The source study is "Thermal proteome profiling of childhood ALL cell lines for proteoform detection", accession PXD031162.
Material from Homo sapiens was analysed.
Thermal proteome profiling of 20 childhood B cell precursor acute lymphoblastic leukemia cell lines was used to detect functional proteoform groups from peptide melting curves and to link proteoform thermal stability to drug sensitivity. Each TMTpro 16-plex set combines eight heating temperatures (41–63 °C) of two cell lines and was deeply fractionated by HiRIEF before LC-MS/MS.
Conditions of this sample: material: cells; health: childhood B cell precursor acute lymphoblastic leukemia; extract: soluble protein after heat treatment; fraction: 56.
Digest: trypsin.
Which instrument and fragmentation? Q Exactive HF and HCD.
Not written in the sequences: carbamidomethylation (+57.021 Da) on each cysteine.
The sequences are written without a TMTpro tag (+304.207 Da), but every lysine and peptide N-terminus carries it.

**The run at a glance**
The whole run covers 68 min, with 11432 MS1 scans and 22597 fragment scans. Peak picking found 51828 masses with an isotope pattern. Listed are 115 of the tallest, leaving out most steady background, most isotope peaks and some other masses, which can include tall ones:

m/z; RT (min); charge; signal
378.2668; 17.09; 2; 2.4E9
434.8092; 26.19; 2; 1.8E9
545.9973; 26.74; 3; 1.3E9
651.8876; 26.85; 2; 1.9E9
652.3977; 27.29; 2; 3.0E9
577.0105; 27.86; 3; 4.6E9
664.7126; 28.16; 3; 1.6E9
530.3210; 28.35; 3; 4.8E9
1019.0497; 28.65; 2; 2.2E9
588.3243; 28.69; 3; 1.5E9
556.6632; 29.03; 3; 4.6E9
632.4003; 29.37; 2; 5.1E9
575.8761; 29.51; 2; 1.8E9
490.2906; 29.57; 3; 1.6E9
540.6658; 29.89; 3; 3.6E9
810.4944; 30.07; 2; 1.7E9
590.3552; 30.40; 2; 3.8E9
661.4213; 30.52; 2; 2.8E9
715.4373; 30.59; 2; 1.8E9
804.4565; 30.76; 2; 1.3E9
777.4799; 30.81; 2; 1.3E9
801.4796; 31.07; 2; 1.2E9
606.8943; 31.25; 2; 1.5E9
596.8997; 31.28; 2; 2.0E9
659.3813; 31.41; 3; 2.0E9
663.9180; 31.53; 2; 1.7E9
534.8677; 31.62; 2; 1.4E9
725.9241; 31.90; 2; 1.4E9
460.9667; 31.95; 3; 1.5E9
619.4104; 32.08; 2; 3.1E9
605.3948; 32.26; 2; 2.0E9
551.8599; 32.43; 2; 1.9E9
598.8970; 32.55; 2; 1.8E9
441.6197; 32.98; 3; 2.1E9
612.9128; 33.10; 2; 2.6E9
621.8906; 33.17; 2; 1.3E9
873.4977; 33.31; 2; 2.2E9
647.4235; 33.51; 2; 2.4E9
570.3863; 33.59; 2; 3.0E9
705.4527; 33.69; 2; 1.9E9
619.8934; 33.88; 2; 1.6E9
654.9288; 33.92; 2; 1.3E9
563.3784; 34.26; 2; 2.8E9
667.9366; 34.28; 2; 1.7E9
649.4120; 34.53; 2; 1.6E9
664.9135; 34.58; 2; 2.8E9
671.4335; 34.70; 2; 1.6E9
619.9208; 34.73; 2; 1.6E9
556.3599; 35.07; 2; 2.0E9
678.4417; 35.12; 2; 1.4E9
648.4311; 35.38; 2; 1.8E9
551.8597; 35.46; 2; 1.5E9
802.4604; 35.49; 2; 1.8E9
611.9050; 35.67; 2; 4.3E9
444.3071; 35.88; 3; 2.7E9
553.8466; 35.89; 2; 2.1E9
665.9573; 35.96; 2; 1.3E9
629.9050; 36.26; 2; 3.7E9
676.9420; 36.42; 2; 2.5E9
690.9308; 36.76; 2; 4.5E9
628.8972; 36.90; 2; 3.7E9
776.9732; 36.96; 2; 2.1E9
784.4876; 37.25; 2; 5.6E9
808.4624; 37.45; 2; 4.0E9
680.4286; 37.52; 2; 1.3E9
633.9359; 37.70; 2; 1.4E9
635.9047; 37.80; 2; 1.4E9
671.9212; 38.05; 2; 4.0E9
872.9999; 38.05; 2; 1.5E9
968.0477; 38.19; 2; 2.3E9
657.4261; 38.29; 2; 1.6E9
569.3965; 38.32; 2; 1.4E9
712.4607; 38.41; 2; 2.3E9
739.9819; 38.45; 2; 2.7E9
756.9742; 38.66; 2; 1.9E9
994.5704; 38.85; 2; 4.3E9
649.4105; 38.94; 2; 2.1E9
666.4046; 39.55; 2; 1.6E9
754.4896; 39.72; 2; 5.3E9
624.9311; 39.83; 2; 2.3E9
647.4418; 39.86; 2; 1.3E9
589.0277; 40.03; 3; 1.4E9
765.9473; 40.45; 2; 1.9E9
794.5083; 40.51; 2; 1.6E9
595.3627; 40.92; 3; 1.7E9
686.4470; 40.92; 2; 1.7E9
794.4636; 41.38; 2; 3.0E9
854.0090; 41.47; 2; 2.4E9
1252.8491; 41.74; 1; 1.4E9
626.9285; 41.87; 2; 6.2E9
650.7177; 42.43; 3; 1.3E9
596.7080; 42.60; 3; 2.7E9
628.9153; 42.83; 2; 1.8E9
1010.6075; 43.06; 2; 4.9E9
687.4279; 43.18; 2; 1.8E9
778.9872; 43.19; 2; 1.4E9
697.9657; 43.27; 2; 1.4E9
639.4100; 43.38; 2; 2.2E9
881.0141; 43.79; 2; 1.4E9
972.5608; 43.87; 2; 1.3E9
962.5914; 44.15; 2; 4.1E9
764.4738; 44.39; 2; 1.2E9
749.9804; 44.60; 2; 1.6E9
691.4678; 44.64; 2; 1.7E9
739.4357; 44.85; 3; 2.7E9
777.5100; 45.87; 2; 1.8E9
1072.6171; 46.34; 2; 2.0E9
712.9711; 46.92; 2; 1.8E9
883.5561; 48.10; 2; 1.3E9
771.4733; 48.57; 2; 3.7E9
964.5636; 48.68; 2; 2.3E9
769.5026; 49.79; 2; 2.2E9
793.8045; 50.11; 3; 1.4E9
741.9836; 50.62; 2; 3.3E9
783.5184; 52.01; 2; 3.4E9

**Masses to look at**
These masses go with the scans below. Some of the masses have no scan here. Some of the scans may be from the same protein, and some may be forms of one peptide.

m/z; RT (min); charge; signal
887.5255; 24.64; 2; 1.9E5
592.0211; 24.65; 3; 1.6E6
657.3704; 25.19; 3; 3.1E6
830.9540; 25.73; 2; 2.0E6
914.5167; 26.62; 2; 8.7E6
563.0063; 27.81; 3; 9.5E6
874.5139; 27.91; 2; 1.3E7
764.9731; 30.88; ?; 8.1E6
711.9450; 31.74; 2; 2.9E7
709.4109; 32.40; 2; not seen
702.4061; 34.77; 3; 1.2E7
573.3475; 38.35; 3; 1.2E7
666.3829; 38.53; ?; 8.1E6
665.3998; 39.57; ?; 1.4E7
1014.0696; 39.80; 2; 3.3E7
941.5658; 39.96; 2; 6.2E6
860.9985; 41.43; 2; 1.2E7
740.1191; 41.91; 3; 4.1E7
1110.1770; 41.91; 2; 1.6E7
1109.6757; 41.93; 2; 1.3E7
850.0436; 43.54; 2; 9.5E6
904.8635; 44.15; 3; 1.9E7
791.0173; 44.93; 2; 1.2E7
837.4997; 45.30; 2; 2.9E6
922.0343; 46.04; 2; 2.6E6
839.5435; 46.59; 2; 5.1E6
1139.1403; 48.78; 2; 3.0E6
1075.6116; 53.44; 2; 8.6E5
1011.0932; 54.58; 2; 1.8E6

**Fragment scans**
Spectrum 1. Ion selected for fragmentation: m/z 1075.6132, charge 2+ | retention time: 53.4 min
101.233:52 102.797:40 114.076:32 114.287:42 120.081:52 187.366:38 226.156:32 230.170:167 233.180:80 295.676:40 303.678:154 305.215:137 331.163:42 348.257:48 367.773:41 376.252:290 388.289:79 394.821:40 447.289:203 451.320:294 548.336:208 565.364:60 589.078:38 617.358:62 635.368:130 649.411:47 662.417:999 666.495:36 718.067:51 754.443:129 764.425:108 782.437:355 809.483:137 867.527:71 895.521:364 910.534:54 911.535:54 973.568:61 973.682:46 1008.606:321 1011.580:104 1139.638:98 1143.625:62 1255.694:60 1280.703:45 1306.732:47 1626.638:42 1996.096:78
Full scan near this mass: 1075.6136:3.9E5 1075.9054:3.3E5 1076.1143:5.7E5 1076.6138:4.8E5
Ions assigned: 451.320 [y(1)] | 565.364 [y(2)] | 662.417 [y(3)] | 809.483 [y(4)] | 910.534 [y(5)] | 1011.580 [y(6)] | 1255.694 [y(8)] | 376.252 [b(1)] | 447.289 [b(2)] | 548.336 [b(3)] | 635.368 [b(4)] | 782.437 [b(5)] | 895.521 [b(6)] | 1008.606 [b(7)] | 1139.638 [b(8)] | 617.358 [b(4)-H2O] | 764.425 [b(5)-H2O] | 348.257 [a(1)] | 754.443 [a(5)] | 867.527 [a(6)] | 120.081 [immonium F] | 305.215 [whole tag] | 911.535 [y(5) M+1]
Ranked matches:
1. AATSFILMTTFPNK | confident

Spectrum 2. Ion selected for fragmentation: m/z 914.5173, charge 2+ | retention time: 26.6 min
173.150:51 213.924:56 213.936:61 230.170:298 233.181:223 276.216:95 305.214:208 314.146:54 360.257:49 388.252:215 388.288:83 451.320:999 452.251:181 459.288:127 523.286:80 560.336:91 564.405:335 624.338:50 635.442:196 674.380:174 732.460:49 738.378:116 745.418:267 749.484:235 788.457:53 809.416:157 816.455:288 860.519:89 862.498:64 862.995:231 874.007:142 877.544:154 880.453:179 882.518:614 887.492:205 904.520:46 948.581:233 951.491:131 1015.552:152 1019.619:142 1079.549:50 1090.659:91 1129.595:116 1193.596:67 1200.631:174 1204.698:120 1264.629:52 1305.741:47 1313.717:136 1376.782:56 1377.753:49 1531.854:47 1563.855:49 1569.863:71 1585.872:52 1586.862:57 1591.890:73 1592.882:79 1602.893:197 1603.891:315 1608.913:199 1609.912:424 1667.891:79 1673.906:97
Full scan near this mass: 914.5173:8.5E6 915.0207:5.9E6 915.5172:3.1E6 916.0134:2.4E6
Ions assigned: 451.320 [y(1)] | 564.405 [y(2)] | 635.442 [y(3)] | 749.484 [y(4)] | 877.544 [y(5)] | 948.581 [y(6)] | 1019.619 [y(7)] | 1090.659 [y(8)] | 1204.698 [y(9)] | 1305.741 [y(10)] | 1376.782 [y(11)] | 452.251 [b(1)] | 523.286 [b(2)] | 624.338 [b(3)] | 738.378 [b(4)] | 809.416 [b(5)] | 880.453 [b(6)] | 951.491 [b(7)] | 1079.549 [b(8)] | 1193.596 [b(9)] | 1264.629 [b(10)] | 732.460 [y(4)-NH3] | 860.519 [y(5)-NH3] | 459.288 [b(2)-CH4SO] | 560.336 [b(3)-CH4SO] | 674.380 [b(4)-CH4SO] | 745.418 [b(5)-CH4SO] | 816.455 [b(6)-CH4SO] | 887.492 [b(7)-CH4SO] | 1015.552 [b(8)-CH4SO] | 1129.595 [b(9)-CH4SO] | 1200.631 [b(10)-CH4SO] | 1313.717 [b(11)-CH4SO] | 882.518 [prec-CH4SO(2+)] | 314.146 [int. AQN] | 305.214 [whole tag]
Ranked matches:
1. M[Oxidation]ATNAAAQNAIK | confident

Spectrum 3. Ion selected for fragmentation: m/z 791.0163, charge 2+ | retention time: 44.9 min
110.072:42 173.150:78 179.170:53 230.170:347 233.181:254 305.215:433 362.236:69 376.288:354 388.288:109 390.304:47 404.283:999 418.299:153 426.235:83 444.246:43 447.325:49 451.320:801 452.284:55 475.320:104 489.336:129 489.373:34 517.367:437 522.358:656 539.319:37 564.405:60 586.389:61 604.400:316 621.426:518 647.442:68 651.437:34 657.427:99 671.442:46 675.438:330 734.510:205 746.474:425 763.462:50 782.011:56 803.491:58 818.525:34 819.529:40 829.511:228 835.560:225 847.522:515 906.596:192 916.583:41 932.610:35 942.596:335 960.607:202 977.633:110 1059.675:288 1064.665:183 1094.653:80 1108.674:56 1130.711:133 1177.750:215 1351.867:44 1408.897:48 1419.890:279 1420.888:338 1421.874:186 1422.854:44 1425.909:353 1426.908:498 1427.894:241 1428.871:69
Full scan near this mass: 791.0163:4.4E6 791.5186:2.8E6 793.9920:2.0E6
Ions assigned: 451.320 [y(1)] | 522.358 [y(2)] | 621.426 [y(3)] | 734.510 [y(4)] | 835.560 [y(5)] | 906.596 [y(6)] | 977.633 [y(7)] | 1064.665 [y(8)] | 1177.750 [y(9)] | 404.283 [b(1)] | 517.367 [b(2)] | 604.400 [b(3)] | 675.438 [b(4)] | 746.474 [b(5)] | 847.522 [b(6)] | 960.607 [b(7)] | 1059.675 [b(8)] | 1130.711 [b(9)] | 818.525 [y(5)-NH3] | 586.389 [b(3)-H2O] | 657.427 [b(4)-H2O] | 829.511 [b(6)-H2O] | 942.596 [b(7)-H2O] | 376.288 [a(1)] | 489.373 [a(2)] | 647.442 [a(4)] | 819.529 [a(6)] | 932.610 [a(7)] | 782.011 [prec-H2O(2+)] | 305.215 [whole tag]
Ranked matches:
1. VLSAATIVAK | confident

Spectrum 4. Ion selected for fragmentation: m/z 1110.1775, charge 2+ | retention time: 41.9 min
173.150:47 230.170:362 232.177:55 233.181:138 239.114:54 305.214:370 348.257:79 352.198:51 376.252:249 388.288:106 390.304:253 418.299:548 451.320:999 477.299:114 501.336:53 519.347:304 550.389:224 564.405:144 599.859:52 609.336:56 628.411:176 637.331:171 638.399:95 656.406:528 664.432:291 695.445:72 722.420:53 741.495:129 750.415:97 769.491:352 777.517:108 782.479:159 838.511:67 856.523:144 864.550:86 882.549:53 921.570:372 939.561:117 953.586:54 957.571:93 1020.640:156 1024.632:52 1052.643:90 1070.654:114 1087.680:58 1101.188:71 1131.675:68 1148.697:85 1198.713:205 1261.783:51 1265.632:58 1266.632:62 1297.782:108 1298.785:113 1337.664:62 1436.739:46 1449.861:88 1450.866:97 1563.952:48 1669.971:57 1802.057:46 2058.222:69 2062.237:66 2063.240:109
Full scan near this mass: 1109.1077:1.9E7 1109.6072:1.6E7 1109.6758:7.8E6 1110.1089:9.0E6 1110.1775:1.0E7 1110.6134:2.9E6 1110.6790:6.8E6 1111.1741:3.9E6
Ions assigned: 451.320 [y(1)] | 550.389 [y(2)] | 664.432 [y(3)] | 777.517 [y(4)] | 864.550 [y(5)] | 921.570 [y(6)] | 1020.640 [y(7)] | 1148.697 [y(8)] | 1261.783 [y(9)] | 1449.861 [y(11)] | 418.299 [b(1)] | 519.347 [b(2)] | 656.406 [b(3)] | 769.491 [b(4)] | 856.523 [b(5)] | 957.571 [b(6)] | 1070.654 [b(7)] | 1198.713 [b(8)] | 599.859 [b(8)(2+)] | 1297.782 [b(9)] | 1131.675 [y(8)-NH3] | 501.336 [b(2)-H2O] | 638.399 [b(3)-H2O] | 838.511 [b(5)-H2O] | 939.561 [b(6)-H2O] | 1052.643 [b(7)-H2O] | 390.304 [a(1)] | 628.411 [a(3)] | 741.495 [a(4)] | 239.114 [int. TH] | 352.198 [int. THL] | 305.214 [whole tag] | 1298.785 [b(9) M+1] | 1450.866 [y(11) M+1]
Ranked matches:
1. ITHLSTLQVGSLNVK via the M+1 peak | confident

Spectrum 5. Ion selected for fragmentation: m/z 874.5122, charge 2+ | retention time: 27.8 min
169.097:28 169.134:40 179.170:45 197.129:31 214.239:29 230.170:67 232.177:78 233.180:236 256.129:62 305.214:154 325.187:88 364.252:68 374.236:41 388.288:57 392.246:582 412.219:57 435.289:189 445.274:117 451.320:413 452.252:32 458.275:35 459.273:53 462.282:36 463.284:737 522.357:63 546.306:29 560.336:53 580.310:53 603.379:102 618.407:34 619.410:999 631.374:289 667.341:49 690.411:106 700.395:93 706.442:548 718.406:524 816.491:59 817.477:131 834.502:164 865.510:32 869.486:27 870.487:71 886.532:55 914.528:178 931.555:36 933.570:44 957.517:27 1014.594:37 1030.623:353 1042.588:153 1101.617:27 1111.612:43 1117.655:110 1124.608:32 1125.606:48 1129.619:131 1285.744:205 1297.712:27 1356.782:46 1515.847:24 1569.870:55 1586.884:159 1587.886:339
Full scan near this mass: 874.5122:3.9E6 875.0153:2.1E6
Ions assigned: 451.320 [y(1)] | 522.357 [y(2)] | 619.410 [y(3)] | 706.442 [y(4)] | 834.502 [y(5)] | 933.570 [y(6)] | 1030.623 [y(7)] | 1117.655 [y(8)] | 1285.744 [y(10)] | 1356.782 [y(11)] | 392.246 [b(1)] | 463.284 [b(2)] | 560.336 [b(3)] | 631.374 [b(4)] | 718.406 [b(5)] | 914.528 [b(7)] | 1042.588 [b(8)] | 1129.619 [b(9)] | 1297.712 [b(11)] | 816.491 [y(5)-H2O] | 817.477 [y(5)-NH3] | 445.274 [b(2)-H2O] | 700.395 [b(5)-H2O] | 1111.612 [b(9)-H2O] | 364.252 [a(1)] | 435.289 [a(2)] | 603.379 [a(4)] | 690.411 [a(5)] | 886.532 [a(7)] | 1014.594 [a(8)] | 1101.617 [a(9)] | 865.510 [prec-H2O(2+)] | 169.097 [int. AP] | 169.134 [int. PV-CO] | 197.129 [int. PV] | 256.129 [int. PAS] | 325.187 [int. PVQ] | 412.219 [int. SPVQ] | 452.252 [int. PASPV] | 580.310 [int. PASPVQ] | 305.214 [whole tag]
Ranked matches:
1. SAPASPVQSPAK | confident

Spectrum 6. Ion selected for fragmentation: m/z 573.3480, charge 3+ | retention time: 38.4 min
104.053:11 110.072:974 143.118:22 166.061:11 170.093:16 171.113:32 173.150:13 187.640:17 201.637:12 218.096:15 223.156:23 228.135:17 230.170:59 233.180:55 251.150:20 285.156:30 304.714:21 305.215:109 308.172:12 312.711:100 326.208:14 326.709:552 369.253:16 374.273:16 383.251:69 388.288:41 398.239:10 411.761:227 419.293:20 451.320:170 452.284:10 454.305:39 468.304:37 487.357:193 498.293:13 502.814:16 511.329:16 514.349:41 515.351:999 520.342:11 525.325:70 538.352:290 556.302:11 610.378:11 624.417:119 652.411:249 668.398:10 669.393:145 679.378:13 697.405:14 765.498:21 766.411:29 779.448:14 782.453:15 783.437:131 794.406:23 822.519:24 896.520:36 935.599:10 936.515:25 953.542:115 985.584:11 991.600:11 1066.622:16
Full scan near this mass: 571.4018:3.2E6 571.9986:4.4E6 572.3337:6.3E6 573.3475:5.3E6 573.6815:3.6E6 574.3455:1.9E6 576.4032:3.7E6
Ions assigned: 451.320 [y(1)] | 538.352 [y(2)] | 669.393 [y(3)] | 783.437 [y(4)] | 896.520 [y(5)] | 953.542 [y(6)] | 1066.622 [y(7)] | 515.351 [b(2)] | 652.411 [b(3)] | 326.709 [b(3)(2+)] | 765.498 [b(4)] | 383.251 [b(4)(2+)] | 822.519 [b(5)] | 411.761 [b(5)(2+)] | 935.599 [b(6)] | 468.304 [b(6)(2+)] | 525.325 [b(7)(2+)] | 520.342 [y(2)-H2O] | 766.411 [y(4)-NH3] | 936.515 [y(6)-NH3] | 374.273 [a(1)] | 487.357 [a(2)] | 624.417 [a(3)] | 143.118 [int. IG-CO] | 171.113 [int. IG] | 223.156 [int. LH-CO] | 228.135 [int. LN] | 251.150 [int. LH] | 285.156 [int. GLN] | 308.172 [int. HIG] | 398.239 [int. IGLN] | 104.053 [immonium M] | 110.072 [immonium H] | 305.215 [whole tag]
Ranked matches:
1. PLHIGLNMSK | confident

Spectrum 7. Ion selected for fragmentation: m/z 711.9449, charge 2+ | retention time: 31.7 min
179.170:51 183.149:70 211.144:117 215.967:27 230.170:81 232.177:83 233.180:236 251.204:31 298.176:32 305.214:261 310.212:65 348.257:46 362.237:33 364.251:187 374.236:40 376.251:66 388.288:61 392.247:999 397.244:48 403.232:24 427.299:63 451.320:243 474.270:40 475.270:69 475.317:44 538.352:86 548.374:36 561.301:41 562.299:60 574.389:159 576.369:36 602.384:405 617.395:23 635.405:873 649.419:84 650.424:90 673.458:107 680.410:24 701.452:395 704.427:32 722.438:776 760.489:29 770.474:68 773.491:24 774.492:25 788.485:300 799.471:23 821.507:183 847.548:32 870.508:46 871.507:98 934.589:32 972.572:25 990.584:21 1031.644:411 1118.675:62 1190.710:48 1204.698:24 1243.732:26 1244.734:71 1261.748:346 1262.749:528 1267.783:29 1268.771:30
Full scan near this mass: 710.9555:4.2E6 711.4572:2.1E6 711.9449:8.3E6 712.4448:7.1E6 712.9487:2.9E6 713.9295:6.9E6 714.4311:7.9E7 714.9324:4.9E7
Ions assigned: 451.320 [y(1)] | 538.352 [y(2)] | 635.405 [y(3)] | 722.438 [y(4)] | 821.507 [y(5)] | 934.589 [y(6)] | 1031.644 [y(7)] | 392.247 [b(1)] | 602.384 [b(3)] | 701.452 [b(4)] | 788.485 [b(5)] | 972.572 [b(7)] | 617.395 [y(3)-H2O] | 704.427 [y(4)-H2O] | 770.474 [b(5)-H2O] | 364.251 [a(1)] | 574.389 [a(3)] | 673.458 [a(4)] | 760.489 [a(5)] | 183.149 [int. PL-CO] | 211.144 [int. PL] | 310.212 [int. PLV] | 397.244 [int. PLVS] | 305.214 [whole tag]
Ranked matches:
1. SPLVSPSK | confident

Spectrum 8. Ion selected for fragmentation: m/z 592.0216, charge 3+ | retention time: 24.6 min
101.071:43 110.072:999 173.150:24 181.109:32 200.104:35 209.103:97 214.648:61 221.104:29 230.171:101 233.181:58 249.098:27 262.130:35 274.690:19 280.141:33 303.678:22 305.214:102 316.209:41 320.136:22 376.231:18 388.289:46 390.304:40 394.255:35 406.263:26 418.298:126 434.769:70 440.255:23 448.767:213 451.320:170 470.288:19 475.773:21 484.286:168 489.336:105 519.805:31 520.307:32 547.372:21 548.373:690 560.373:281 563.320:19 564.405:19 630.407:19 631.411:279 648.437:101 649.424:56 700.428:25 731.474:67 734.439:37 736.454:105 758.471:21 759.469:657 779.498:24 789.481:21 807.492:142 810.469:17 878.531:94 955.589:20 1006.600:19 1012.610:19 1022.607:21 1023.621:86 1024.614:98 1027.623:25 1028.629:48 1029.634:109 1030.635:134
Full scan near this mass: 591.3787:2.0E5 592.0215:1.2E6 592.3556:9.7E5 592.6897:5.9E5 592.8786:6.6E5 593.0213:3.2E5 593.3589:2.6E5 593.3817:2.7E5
Ions assigned: 451.320 [y(1)] | 548.373 [y(2)] | 274.690 [y(2)(2+)] | 649.424 [y(3)] | 736.454 [y(4)] | 807.492 [y(5)] | 878.531 [y(6)] | 418.298 [b(1)] | 489.336 [b(2)] | 560.373 [b(3)] | 631.411 [b(4)] | 759.469 [b(5)] | 448.767 [b(6)(2+)] | 484.286 [b(7)(2+)] | 519.805 [b(8)(2+)] | 563.320 [b(9)(2+)] | 316.209 [y(3)-H2O(2+)] | 789.481 [y(5)-H2O] | 440.255 [b(6)-NH3(2+)] | 475.773 [b(7)-NH3(2+)] | 390.304 [a(1)] | 731.474 [a(5)] | 181.109 [int. HA-CO] | 200.104 [int. AQ] | 209.103 [int. HA] | 280.141 [int. HAA] | 101.071 [immonium Q] | 110.072 [immonium H] | 305.214 [whole tag] | 520.307 [b(8)(2+) M+1]
Ranked matches:
1. IAAAQHAASTPK | confident

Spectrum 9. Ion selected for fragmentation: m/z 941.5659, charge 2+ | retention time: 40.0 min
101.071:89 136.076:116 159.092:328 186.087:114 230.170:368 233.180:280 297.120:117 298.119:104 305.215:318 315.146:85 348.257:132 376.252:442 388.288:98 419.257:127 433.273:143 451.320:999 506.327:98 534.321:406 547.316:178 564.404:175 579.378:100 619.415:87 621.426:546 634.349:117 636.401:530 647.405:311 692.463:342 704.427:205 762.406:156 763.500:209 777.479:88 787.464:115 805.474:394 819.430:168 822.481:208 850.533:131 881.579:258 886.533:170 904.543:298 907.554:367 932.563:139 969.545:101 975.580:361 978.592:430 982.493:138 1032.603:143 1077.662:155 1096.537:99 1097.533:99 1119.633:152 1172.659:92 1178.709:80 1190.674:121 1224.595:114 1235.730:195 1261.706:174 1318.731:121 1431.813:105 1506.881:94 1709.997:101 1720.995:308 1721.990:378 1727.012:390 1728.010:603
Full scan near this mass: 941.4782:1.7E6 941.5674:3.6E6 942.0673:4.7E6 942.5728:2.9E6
Ions assigned: 451.320 [y(1)] | 564.404 [y(2)] | 621.426 [y(3)] | 692.463 [y(4)] | 763.500 [y(5)] | 850.533 [y(6)] | 907.554 [y(7)] | 978.592 [y(8)] | 1077.662 [y(9)] | 1178.709 [y(10)] | 1235.730 [y(11)] | 1506.881 [y(14)] | 376.252 [b(1)] | 433.273 [b(2)] | 534.321 [b(3)] | 647.405 [b(4)] | 704.427 [b(5)] | 805.474 [b(6)] | 904.543 [b(7)] | 975.580 [b(8)] | 1032.603 [b(9)] | 1119.633 [b(10)] | 1190.674 [b(11)] | 1261.706 [b(12)] | 1318.731 [b(13)] | 1431.813 [b(14)] | 787.464 [b(6)-H2O] | 886.533 [b(7)-H2O] | 1172.659 [b(11)-H2O] | 348.257 [a(1)] | 506.327 [a(3)] | 777.479 [a(6)] | 932.563 [prec-H2O(2+)] | 305.215 [whole tag]
Ranked matches:
1. AGTLGTVAGSAAGLK | confident

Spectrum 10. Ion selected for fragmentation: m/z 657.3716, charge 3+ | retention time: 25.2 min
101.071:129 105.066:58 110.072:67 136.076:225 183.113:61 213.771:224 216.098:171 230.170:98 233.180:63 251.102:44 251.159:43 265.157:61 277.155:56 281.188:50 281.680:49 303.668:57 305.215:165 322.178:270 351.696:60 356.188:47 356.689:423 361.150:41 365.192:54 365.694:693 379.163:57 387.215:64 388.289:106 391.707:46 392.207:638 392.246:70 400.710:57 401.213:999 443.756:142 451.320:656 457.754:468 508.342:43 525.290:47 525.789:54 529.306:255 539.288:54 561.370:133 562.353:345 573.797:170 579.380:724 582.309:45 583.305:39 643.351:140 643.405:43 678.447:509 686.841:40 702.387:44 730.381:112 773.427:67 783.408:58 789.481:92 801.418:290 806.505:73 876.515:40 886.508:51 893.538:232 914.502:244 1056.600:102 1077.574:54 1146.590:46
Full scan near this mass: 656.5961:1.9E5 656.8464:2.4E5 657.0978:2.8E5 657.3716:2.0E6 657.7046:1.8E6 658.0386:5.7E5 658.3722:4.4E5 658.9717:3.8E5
Ions assigned: 451.320 [y(1)] | 579.380 [y(2)] | 678.447 [y(3)] | 806.505 [y(4)] | 893.538 [y(5)] | 1056.600 [y(6)] | 392.246 [b(1)] | 529.306 [b(2)] | 265.157 [b(2)(2+)] | 643.351 [b(3)] | 322.178 [b(3)(2+)] | 730.381 [b(4)] | 365.694 [b(4)(2+)] | 801.418 [b(5)] | 401.213 [b(5)(2+)] | 914.502 [b(6)] | 457.754 [b(6)(2+)] | 1077.574 [b(7)] | 539.288 [b(7)(2+)] | 561.370 [y(2)-H2O] | 562.353 [y(2)-NH3] | 281.680 [y(2)-NH3(2+)] | 789.481 [y(4)-NH3] | 876.515 [y(5)-NH3] | 356.689 [b(4)-H2O(2+)] | 783.408 [b(5)-H2O] | 392.207 [b(5)-H2O(2+)] | 1146.590 [b(8)-H2O] | 573.797 [b(8)-H2O(2+)] | 702.387 [a(4)] | 773.427 [a(5)] | 886.508 [a(6)] | 216.098 [int. SQ] | 251.102 [int. YS] | 277.155 [int. LY] | 361.150 [int. YSQ-H2O] | 379.163 [int. YSQ] | 101.071 [immonium Q] | 110.072 [immonium H] | 136.076 [immonium Y] | 305.215 [whole tag]
Ranked matches:
1. SHNSALYSQVQK | confident

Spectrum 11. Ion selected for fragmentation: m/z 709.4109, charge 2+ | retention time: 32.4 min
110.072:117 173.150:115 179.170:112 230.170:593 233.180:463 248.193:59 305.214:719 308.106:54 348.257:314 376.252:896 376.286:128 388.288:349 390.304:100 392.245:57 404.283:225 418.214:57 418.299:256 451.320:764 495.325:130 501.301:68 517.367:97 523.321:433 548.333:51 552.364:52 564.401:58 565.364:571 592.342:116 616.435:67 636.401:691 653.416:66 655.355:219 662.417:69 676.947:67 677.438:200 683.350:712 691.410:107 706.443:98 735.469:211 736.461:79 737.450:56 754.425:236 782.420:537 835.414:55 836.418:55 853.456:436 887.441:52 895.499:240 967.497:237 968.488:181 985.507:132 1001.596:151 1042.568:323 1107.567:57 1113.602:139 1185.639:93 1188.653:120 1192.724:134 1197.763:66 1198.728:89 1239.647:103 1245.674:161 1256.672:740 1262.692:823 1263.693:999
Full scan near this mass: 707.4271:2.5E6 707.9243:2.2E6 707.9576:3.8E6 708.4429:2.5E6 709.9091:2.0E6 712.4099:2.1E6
Ions assigned: 451.320 [y(1)] | 565.364 [y(2)] | 636.401 [y(3)] | 735.469 [y(4)] | 895.499 [y(5)] | 1042.568 [y(6)] | 376.252 [b(1)] | 523.321 [b(2)] | 683.350 [b(3)] | 782.420 [b(4)] | 853.456 [b(5)] | 967.497 [b(6)] | 548.333 [y(2)-NH3] | 348.257 [a(1)] | 495.325 [a(2)] | 655.355 [a(3)] | 754.425 [a(4)] | 308.106 [int. FC] | 305.214 [whole tag]
Ranked matches:
1. AFCVANK | confident

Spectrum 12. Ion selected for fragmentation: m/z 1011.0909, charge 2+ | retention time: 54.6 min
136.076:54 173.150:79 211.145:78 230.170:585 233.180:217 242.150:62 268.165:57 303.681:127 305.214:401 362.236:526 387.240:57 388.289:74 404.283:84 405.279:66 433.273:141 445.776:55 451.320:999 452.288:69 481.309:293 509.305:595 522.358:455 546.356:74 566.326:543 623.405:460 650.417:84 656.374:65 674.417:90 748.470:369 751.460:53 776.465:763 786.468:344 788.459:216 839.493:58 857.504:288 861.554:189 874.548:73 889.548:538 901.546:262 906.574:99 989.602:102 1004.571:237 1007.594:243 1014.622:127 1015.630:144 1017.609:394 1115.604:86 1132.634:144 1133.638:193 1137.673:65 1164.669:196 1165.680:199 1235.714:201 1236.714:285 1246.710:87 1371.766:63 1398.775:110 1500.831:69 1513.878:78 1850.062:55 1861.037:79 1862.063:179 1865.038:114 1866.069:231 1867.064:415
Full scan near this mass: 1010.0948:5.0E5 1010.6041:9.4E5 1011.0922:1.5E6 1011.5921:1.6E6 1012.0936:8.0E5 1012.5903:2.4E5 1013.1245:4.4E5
Ions assigned: 451.320 [y(1)] | 522.358 [y(2)] | 623.405 [y(3)] | 786.468 [y(4)] | 857.504 [y(5)] | 1004.571 [y(6)] | 1132.634 [y(7)] | 362.236 [b(1)] | 509.305 [b(2)] | 566.326 [b(3)] | 776.465 [b(5)] | 889.548 [b(6)] | 1017.609 [b(7)] | 1164.669 [b(8)] | 1235.714 [b(9)] | 1398.775 [b(10)] | 839.493 [y(5)-H2O] | 1115.604 [y(7)-NH3] | 481.309 [a(2)] | 748.470 [a(5)] | 861.554 [a(6)] | 211.145 [int. PL] | 242.150 [int. LQ] | 268.165 [int. GPL] | 452.288 [int. PLLQ] | 136.076 [immonium Y] | 305.214 [whole tag] | 1133.638 [y(7) M+1] | 1165.680 [b(8) M+1] | 1236.714 [b(9) M+1]
Ranked matches:
1. GFGPLLQFAYTAK | confident

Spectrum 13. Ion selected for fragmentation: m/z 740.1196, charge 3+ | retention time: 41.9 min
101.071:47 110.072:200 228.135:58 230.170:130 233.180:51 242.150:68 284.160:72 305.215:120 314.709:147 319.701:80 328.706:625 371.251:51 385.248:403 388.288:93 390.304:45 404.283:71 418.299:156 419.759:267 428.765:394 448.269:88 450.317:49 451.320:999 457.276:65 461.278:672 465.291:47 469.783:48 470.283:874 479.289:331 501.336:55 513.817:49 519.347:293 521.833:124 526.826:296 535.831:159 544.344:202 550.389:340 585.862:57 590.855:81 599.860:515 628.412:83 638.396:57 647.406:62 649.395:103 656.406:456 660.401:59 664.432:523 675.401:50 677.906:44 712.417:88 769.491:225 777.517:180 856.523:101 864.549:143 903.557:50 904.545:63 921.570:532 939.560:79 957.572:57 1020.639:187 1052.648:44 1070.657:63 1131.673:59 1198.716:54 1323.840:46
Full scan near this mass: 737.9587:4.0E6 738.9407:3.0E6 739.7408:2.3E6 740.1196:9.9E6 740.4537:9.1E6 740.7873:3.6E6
Ions assigned: 451.320 [y(1)] | 550.389 [y(2)] | 664.432 [y(3)] | 777.517 [y(4)] | 864.549 [y(5)] | 921.570 [y(6)] | 1020.639 [y(7)] | 418.299 [b(1)] | 519.347 [b(2)] | 656.406 [b(3)] | 328.706 [b(3)(2+)] | 769.491 [b(4)] | 385.248 [b(4)(2+)] | 856.523 [b(5)] | 428.765 [b(5)(2+)] | 957.572 [b(6)] | 479.289 [b(6)(2+)] | 1070.657 [b(7)] | 535.831 [b(7)(2+)] | 1198.716 [b(8)] | 599.860 [b(8)(2+)] | 649.395 [b(9)(2+)] | 677.906 [b(10)(2+)] | 647.406 [y(3)-NH3] | 903.557 [y(6)-H2O] | 904.545 [y(6)-NH3] | 1131.673 [y(8)-NH3] | 501.336 [b(2)-H2O] | 638.396 [b(3)-H2O] | 319.701 [b(3)-H2O(2+)] | 419.759 [b(5)-H2O(2+)] | 939.560 [b(6)-H2O] | 470.283 [b(6)-H2O(2+)] | 1052.648 [b(7)-H2O] | 526.826 [b(7)-H2O(2+)] | 590.855 [b(8)-H2O(2+)] | 712.417 [b(11)-H2O(2+)] | 390.304 [a(1)] | 628.412 [a(3)] | 228.135 [int. QV] | 242.150 [int. LQ] | 101.071 [immonium Q] | 110.072 [immonium H] | 305.215 [whole tag]
Ranked matches:
1. ITHLSTLQVGSLNVK | confident

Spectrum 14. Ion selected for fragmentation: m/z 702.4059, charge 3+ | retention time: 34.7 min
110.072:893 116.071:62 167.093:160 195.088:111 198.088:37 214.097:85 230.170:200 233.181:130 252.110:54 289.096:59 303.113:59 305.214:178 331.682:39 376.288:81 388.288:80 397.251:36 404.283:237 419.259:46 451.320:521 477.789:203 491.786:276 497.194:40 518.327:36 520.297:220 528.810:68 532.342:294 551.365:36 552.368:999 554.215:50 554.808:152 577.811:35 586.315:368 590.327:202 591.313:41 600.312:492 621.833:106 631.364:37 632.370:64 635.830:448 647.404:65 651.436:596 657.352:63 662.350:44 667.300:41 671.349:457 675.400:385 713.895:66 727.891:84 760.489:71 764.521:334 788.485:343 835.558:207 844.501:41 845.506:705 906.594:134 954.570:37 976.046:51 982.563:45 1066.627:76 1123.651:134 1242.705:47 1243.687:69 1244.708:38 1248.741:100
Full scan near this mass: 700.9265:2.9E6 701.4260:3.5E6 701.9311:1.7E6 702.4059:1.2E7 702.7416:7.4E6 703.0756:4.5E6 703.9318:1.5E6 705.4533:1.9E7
Ions assigned: 451.320 [y(1)] | 552.368 [y(2)] | 651.436 [y(3)] | 764.521 [y(4)] | 835.558 [y(5)] | 906.594 [y(6)] | 1066.627 [y(7)] | 1123.651 [y(8)] | 404.283 [b(1)] | 532.342 [b(2)] | 675.400 [b(3)] | 788.485 [b(4)] | 845.506 [b(5)] | 982.563 [b(6)] | 491.786 [b(6)(2+)] | 520.297 [b(7)(2+)] | 600.312 [b(8)(2+)] | 635.830 [b(9)(2+)] | 671.349 [b(10)(2+)] | 727.891 [b(11)(2+)] | 1242.705 [y(9)-H2O] | 1243.687 [y(9)-NH3] | 591.313 [b(8)-H2O(2+)] | 662.350 [b(10)-H2O(2+)] | 376.288 [a(1)] | 647.404 [a(3)] | 760.489 [a(4)] | 954.570 [a(6)] | 167.093 [int. GH-CO] | 195.088 [int. GH] | 252.110 [int. GHG] | 289.096 [int. GCA] | 303.113 [int. CAA] | 110.072 [immonium H] | 305.214 [whole tag]
Ranked matches:
1. VQE[Methyl]LGHGCAALVTK | fairly confident

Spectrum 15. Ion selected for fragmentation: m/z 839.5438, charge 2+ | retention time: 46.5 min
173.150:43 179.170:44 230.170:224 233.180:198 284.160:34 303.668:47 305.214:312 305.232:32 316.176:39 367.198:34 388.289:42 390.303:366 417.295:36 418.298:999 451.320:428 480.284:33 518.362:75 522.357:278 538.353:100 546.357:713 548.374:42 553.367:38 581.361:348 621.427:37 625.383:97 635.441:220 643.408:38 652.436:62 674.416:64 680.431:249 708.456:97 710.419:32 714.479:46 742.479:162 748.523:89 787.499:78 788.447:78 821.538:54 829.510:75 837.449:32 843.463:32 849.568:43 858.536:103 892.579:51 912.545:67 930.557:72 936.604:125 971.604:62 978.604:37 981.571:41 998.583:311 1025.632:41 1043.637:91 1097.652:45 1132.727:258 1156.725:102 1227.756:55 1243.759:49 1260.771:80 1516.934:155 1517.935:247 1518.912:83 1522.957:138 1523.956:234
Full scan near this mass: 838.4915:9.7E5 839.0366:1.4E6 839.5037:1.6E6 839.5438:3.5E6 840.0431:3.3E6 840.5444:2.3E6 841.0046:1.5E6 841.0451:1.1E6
Ions assigned: 451.320 [y(1)] | 522.357 [y(2)] | 635.441 [y(3)] | 748.523 [y(4)] | 849.568 [y(5)] | 936.604 [y(6)] | 1132.727 [y(8)] | 418.298 [b(1)] | 546.357 [b(2)] | 643.408 [b(3)] | 742.479 [b(4)] | 829.510 [b(5)] | 930.557 [b(6)] | 1043.637 [b(7)] | 1156.725 [b(8)] | 1227.756 [b(9)] | 1243.759 [y(9)-NH3] | 912.545 [b(6)-H2O] | 1025.632 [b(7)-H2O] | 390.303 [a(1)] | 518.362 [a(2)] | 714.479 [a(4)] | 284.160 [int. PVS] | 305.214 [whole tag]
Ranked matches:
1. LQPVSTILAK | confident
Further peaks fit a co-eluting peptide: IQQLAISGLK (2+), giving 621.427 [y(3)] | 674.416 [b(3)] | 708.456 [y(4)] | 787.499 [b(4)] | 821.538 [y(5)] | 858.536 [b(5)] | 892.579 [y(6)]

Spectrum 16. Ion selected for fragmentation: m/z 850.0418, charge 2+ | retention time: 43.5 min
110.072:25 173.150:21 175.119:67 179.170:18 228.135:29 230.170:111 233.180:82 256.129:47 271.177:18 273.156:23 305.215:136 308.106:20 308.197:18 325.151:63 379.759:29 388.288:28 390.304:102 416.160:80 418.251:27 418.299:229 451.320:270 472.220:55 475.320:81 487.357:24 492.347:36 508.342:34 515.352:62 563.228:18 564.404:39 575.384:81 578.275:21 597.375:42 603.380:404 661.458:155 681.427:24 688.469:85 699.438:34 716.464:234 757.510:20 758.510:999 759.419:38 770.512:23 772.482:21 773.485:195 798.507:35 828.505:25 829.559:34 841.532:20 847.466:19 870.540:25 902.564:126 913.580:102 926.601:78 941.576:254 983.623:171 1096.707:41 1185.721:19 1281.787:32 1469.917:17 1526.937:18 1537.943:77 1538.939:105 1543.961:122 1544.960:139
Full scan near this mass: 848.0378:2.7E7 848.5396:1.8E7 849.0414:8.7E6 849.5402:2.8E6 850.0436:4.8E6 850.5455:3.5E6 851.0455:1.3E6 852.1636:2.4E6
Ions assigned: 451.320 [y(1)] | 564.404 [y(2)] | 661.458 [y(3)] | 758.510 [y(4)] | 926.601 [y(6)] | 983.623 [y(7)] | 1096.707 [y(8)] | 1281.787 [y(10)] | 418.299 [b(1)] | 475.320 [b(2)] | 603.380 [b(3)] | 716.464 [b(4)] | 773.485 [b(5)] | 870.540 [b(6)] | 941.576 [b(7)] | 699.438 [b(4)-NH3] | 390.304 [a(1)] | 575.384 [a(3)] | 688.469 [a(4)] | 913.580 [a(7)] | 841.532 [prec-NH3(2+)] | 308.197 [int. PPL] | 305.215 [whole tag]
Ranked matches:
1. LGQIGPAPPLK | confident

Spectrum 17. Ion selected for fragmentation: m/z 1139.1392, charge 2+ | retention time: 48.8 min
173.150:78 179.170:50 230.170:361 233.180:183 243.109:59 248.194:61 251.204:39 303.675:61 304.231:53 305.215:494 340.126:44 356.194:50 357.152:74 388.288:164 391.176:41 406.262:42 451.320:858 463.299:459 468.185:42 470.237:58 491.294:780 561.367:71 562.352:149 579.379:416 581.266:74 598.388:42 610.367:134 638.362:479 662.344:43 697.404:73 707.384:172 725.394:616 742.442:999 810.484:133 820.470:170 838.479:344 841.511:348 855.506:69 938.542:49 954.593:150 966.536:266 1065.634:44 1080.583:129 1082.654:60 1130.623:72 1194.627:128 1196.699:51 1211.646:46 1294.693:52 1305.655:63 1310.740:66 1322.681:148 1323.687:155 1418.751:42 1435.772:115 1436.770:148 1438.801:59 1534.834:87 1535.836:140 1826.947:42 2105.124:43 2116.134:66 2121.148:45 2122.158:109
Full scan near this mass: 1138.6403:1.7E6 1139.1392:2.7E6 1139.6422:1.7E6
Ions assigned: 451.320 [y(1)] | 579.379 [y(2)] | 742.442 [y(3)] | 841.511 [y(4)] | 954.593 [y(5)] | 1082.654 [y(6)] | 1196.699 [y(7)] | 1310.740 [y(8)] | 1438.801 [y(9)] | 491.294 [b(1)] | 638.362 [b(2)] | 725.394 [b(3)] | 838.479 [b(4)] | 966.536 [b(5)] | 1080.583 [b(6)] | 1194.627 [b(7)] | 1322.681 [b(8)] | 1435.772 [b(9)] | 1534.834 [b(10)] | 561.367 [y(2)-H2O] | 562.352 [y(2)-NH3] | 1065.634 [y(6)-NH3] | 707.384 [b(3)-H2O] | 820.470 [b(4)-H2O] | 1305.655 [b(8)-NH3] | 1418.751 [b(9)-NH3] | 463.299 [a(1)] | 610.367 [a(2)] | 697.404 [a(3)] | 810.484 [a(4)] | 938.542 [a(5)] | 1294.693 [a(8)] | 243.109 [int. QN] | 356.194 [int. IQN] | 357.152 [int. QNN] | 470.237 [int. IQNN] | 305.215 [whole tag] | 1323.687 [b(8) M+1] | 1436.770 [b(9) M+1] | 1535.836 [b(10) M+1]
Ranked matches:
1. WFSIQNNQLVYQK via the M+1 peak | confident

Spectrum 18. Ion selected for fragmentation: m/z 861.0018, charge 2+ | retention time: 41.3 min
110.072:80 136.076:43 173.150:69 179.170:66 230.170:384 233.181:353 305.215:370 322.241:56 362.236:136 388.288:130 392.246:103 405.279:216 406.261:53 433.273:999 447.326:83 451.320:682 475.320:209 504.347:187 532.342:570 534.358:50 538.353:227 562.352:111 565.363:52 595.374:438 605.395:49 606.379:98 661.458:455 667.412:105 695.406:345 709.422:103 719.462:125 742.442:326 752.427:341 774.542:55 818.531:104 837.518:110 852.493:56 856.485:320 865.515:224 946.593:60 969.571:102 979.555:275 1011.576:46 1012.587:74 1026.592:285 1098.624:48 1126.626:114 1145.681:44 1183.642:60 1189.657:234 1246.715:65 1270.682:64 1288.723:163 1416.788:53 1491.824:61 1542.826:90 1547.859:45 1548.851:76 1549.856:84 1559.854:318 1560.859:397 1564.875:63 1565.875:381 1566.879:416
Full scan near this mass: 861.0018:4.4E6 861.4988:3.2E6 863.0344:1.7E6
Ions assigned: 451.320 [y(1)] | 538.353 [y(2)] | 595.374 [y(3)] | 742.442 [y(4)] | 856.485 [y(5)] | 969.571 [y(6)] | 1026.592 [y(7)] | 1189.657 [y(8)] | 1288.723 [y(9)] | 433.273 [b(1)] | 532.342 [b(2)] | 695.406 [b(3)] | 752.427 [b(4)] | 865.515 [b(5)] | 979.555 [b(6)] | 1126.626 [b(7)] | 1183.642 [b(8)] | 1270.682 [b(9)] | 405.279 [a(1)] | 504.347 [a(2)] | 667.412 [a(3)] | 837.518 [a(5)] | 1098.624 [a(7)] | 852.493 [prec-NH3(2+)] | 136.076 [immonium Y] | 305.215 [whole tag]
Ranked matches:
1. QVYGLNFGSK | confident

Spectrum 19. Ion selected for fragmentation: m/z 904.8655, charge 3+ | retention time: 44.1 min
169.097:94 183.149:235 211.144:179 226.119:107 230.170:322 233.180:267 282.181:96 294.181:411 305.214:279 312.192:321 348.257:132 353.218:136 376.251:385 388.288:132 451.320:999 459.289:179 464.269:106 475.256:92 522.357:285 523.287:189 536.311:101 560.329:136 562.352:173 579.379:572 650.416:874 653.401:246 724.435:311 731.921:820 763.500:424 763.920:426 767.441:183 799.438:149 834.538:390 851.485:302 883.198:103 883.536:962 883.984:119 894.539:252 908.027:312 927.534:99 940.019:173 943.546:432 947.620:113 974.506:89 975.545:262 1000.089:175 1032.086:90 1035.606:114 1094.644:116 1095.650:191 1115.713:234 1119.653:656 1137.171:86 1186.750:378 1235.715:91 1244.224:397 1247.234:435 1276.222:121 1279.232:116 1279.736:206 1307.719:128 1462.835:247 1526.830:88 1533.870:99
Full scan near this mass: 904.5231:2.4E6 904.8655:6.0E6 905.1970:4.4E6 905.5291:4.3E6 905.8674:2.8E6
Ions assigned: 451.320 [y(1)] | 579.379 [y(2)] | 650.416 [y(3)] | 763.500 [y(4)] | 834.538 [y(5)] | 947.620 [y(6)] | 1115.713 [y(8)] | 1186.750 [y(9)] | 1095.650 [y(18)(2+)] | 376.251 [b(1)] | 523.287 [b(2)] | 1526.830 [b(11)] | 763.920 [b(11)(2+)] | 799.438 [b(12)(2+)] | 940.019 [b(15)(2+)] | 975.545 [b(16)(2+)] | 1032.086 [b(17)(2+)] | 562.352 [y(2)-NH3] | 459.289 [b(2)-CH4SO] | 927.534 [b(6)-CH4SO] | 974.506 [b(6)-NH3] | 1462.835 [b(11)-CH4SO] | 1533.870 [b(12)-CH4SO] | 348.257 [a(1)] | 883.536 [prec-CH4SO(3+)] | 282.181 [int. PAL] | 353.218 [int. APAL] | 536.311 [int. PPIID] | 305.214 [whole tag]
Ranked matches:
1. AM[Oxidation]PNTRPPIIDAPALALAQK | confident

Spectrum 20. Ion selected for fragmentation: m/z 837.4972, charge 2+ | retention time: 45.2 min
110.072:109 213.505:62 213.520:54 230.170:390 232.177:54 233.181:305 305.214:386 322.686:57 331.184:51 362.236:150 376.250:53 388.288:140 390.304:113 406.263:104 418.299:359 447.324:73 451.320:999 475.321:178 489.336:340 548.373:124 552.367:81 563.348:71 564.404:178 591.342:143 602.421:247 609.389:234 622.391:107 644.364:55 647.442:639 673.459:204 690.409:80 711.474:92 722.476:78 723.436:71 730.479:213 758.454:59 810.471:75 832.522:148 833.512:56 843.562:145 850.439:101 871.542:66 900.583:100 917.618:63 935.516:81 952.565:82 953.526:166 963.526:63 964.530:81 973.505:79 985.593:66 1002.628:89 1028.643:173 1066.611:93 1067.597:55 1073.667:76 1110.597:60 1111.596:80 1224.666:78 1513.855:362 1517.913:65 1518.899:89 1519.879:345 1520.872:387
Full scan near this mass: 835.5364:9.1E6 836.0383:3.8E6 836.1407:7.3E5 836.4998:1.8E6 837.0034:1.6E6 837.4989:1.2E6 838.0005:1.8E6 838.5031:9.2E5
Ions assigned: 451.320 [y(1)] | 564.404 [y(2)] | 711.474 [y(3)] | 406.263 [b(1)] | 591.342 [b(3)] | 690.409 [b(4)] | 850.439 [b(5)] | 963.526 [b(6)] | 1110.597 [b(7)] | 563.348 [a(3)] | 305.214 [whole tag] | 1111.596 [b(7) M+1]
Ranked matches:
1. TGQVCLFLK | confident
Further peaks fit a co-eluting peptide: LALAGIGQPVK (2+), giving 489.336 [b(2)] | 602.421 [b(3)] | 647.442 [y(3)] | 673.459 [b(4)] | 730.479 [b(5)] | 832.522 [y(5)] | 843.562 [b(6)] | 900.583 [b(7)] | 1002.628 [y(7)] | 1028.643 [b(8)] | 1073.667 [y(8)]

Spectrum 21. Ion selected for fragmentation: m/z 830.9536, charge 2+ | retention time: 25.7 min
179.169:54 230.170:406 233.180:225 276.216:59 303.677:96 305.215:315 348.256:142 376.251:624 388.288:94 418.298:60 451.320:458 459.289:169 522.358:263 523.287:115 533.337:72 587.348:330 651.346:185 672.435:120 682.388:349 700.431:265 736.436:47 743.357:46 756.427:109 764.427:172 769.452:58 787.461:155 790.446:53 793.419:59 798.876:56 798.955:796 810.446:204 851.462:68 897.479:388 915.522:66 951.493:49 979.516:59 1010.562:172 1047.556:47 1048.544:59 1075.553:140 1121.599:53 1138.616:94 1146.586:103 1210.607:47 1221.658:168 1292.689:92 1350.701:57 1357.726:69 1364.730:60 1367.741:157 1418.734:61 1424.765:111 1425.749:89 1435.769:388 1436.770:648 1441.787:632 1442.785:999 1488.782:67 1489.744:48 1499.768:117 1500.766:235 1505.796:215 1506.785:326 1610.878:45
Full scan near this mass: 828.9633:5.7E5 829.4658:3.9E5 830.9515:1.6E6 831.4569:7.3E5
Ions assigned: 451.320 [y(1)] | 522.358 [y(2)] | 682.388 [y(3)] | 810.446 [y(4)] | 897.479 [y(5)] | 1010.562 [y(6)] | 1138.616 [y(7)] | 376.251 [b(1)] | 523.287 [b(2)] | 651.346 [b(3)] | 764.427 [b(4)] | 851.462 [b(5)] | 979.516 [b(6)] | 793.419 [y(4)-NH3] | 1121.599 [y(7)-NH3] | 1221.658 [y(8)-CH4SO] | 459.289 [b(2)-CH4SO] | 587.348 [b(3)-CH4SO] | 700.431 [b(4)-CH4SO] | 787.461 [b(5)-CH4SO] | 915.522 [b(6)-CH4SO] | 1075.553 [b(7)-CH4SO] | 1146.586 [b(8)-CH4SO] | 348.256 [a(1)] | 736.436 [a(4)] | 798.955 [prec-CH4SO(2+)] | 305.215 [whole tag]
Ranked matches:
1. AM[Oxidation]QLSQCAK | confident

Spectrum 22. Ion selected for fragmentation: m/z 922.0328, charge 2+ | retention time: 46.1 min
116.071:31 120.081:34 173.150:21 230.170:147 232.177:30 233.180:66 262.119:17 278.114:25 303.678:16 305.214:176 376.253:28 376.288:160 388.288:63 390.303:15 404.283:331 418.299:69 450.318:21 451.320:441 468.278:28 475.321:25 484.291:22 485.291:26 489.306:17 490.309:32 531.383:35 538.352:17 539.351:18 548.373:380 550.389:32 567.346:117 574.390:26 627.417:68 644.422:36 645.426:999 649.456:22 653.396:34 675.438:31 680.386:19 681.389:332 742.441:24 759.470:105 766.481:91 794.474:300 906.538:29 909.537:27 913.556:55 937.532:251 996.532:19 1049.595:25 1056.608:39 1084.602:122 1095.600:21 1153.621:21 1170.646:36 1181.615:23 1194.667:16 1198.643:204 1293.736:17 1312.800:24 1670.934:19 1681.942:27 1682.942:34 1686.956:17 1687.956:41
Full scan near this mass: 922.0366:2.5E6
Ions assigned: 451.320 [y(1)] | 548.373 [y(2)] | 645.426 [y(3)] | 759.470 [y(4)] | 906.538 [y(5)] | 1049.595 [y(6)] | 404.283 [b(1)] | 567.346 [b(2)] | 681.389 [b(3)] | 794.474 [b(4)] | 937.532 [b(5)] | 1084.602 [b(6)] | 1198.643 [b(7)] | 627.417 [y(3)-H2O] | 742.441 [y(4)-NH3] | 1181.615 [b(7)-NH3] | 376.288 [a(1)] | 539.351 [a(2)] | 653.396 [a(3)] | 766.481 [a(4)] | 909.537 [a(5)] | 1056.608 [a(6)] | 1170.646 [a(7)] | 262.119 [int. FN] | 278.114 [int. YN] | 120.081 [immonium F] | 305.214 [whole tag]
Ranked matches:
1. VYNIE[Methyl]FNPPK | fairly confident

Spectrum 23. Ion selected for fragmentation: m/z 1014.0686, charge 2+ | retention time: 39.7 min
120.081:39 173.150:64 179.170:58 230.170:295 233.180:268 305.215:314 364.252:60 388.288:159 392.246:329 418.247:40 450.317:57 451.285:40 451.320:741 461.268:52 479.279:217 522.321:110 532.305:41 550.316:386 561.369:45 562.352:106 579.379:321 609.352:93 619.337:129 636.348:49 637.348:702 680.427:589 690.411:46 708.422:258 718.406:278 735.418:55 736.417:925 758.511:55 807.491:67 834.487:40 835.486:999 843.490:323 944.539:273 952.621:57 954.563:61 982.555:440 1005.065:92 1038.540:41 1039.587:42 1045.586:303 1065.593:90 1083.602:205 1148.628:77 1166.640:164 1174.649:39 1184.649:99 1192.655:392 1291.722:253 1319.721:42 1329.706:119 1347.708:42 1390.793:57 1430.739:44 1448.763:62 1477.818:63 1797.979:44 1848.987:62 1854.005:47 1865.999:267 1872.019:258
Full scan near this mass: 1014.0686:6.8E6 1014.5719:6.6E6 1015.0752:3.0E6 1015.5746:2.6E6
Ions assigned: 451.320 [y(1)] | 579.379 [y(2)] | 680.427 [y(3)] | 843.490 [y(4)] | 944.539 [y(5)] | 1045.586 [y(6)] | 1192.655 [y(7)] | 1291.722 [y(8)] | 1390.793 [y(9)] | 1477.818 [y(10)] | 392.246 [b(1)] | 479.279 [b(2)] | 550.316 [b(3)] | 637.348 [b(4)] | 736.417 [b(5)] | 835.486 [b(6)] | 982.555 [b(7)] | 1083.602 [b(8)] | 1184.649 [b(9)] | 1347.708 [b(10)] | 1448.763 [b(11)] | 561.369 [y(2)-H2O] | 562.352 [y(2)-NH3] | 1174.649 [y(7)-H2O] | 461.268 [b(2)-H2O] | 532.305 [b(3)-H2O] | 619.337 [b(4)-H2O] | 718.406 [b(5)-H2O] | 1065.593 [b(8)-H2O] | 1166.640 [b(9)-H2O] | 1329.706 [b(10)-H2O] | 1430.739 [b(11)-H2O] | 364.252 [a(1)] | 451.285 [a(2)] | 522.321 [a(3)] | 609.352 [a(4)] | 708.422 [a(5)] | 807.491 [a(6)] | 954.563 [a(7)] | 1319.721 [a(10)] | 1005.065 [prec-H2O(2+)] | 120.081 [immonium F] | 305.215 [whole tag]
Ranked matches:
1. SSASVVFTTYTQK | confident

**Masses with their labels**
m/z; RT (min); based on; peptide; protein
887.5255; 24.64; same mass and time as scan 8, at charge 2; IAAAQHAASTPK; TLN1
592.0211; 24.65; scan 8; IAAAQHAASTPK; TLN1
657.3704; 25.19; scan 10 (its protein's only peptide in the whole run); SHNSALYSQVQK; DOK1 (rests on one peptide)
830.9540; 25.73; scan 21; AM[Oxidation]QLSQCAK; TLN1 (or a close relative)
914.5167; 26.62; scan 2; M[Oxidation]ATNAAAQNAIK; TLN1
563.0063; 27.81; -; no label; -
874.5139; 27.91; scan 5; SAPASPVQSPAK; ADD2
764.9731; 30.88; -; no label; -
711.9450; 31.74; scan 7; SPLVSPSK; ADD2
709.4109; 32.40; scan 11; AFCVANK; ACAP2
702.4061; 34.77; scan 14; VQE[Methyl]LGHGCAALVTK; TLN1
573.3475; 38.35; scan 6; PLHIGLNMSK; GLMN
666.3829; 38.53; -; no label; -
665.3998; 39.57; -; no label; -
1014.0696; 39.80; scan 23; SSASVVFTTYTQK; GET4
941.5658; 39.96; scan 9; AGTLGTVAGSAAGLK; CAD
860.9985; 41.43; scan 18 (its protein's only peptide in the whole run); QVYGLNFGSK; ENAH (rests on one peptide)
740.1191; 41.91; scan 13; ITHLSTLQVGSLNVK; HAGH
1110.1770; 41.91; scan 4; ITHLSTLQVGSLNVK via the M+1 peak; HAGH
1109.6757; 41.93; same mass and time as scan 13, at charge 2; ITHLSTLQVGSLNVK; HAGH
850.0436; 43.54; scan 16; LGQIGPAPPLK; CAD
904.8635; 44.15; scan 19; AM[Oxidation]PNTRPPIIDAPALALAQK; CAD
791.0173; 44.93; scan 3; VLSAATIVAK; TLN1 (or a close relative)
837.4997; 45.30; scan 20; TGQVCLFLK; ACAP2 (or a close relative)
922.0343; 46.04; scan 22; VYNIE[Methyl]FNPPK; AK3
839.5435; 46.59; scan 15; LQPVSTILAK; HELZ
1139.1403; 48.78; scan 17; WFSIQNNQLVYQK via the M+1 peak; ACAP2
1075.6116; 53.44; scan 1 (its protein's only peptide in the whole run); AATSFILMTTFPNK; NSFL1C (rests on one peptide)
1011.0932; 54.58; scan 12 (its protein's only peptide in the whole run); GFGPLLQFAYTAK; BACH2 (rests on one peptide)

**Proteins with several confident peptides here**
- Scans 2, 3, 8, 14 and 21: 5 peptides of Talin-1 (TLN1, Q9Y490). These scans cover residues 899-910, 932-943, 1017-1025, 1491-1500 and 1920-1933 of its 2541 residues. 2 of the peptides could also come from a close relative.
- Scans 5 and 7: 2 peptides of Beta-adducin (ADD2, P35612). These scans cover residues 596-607 and 613-620 of its 726 residues.
- Scans 9, 16 and 19: 3 peptides of Multifunctional protein CAD (CAD, P27708). These scans cover residues 1440-1450, 1502-1521 and 1542-1556 of its 2225 residues.
- Scans 11, 17 and 20: 3 peptides of Arf-GAP with coiled-coil, ANK repeat and PH domain-containing protein 2 (ACAP2, Q15057). These scans cover residues 51-57, 288-300 and 687-695 of its 778 residues. 1 of the peptides could also come from a close relative.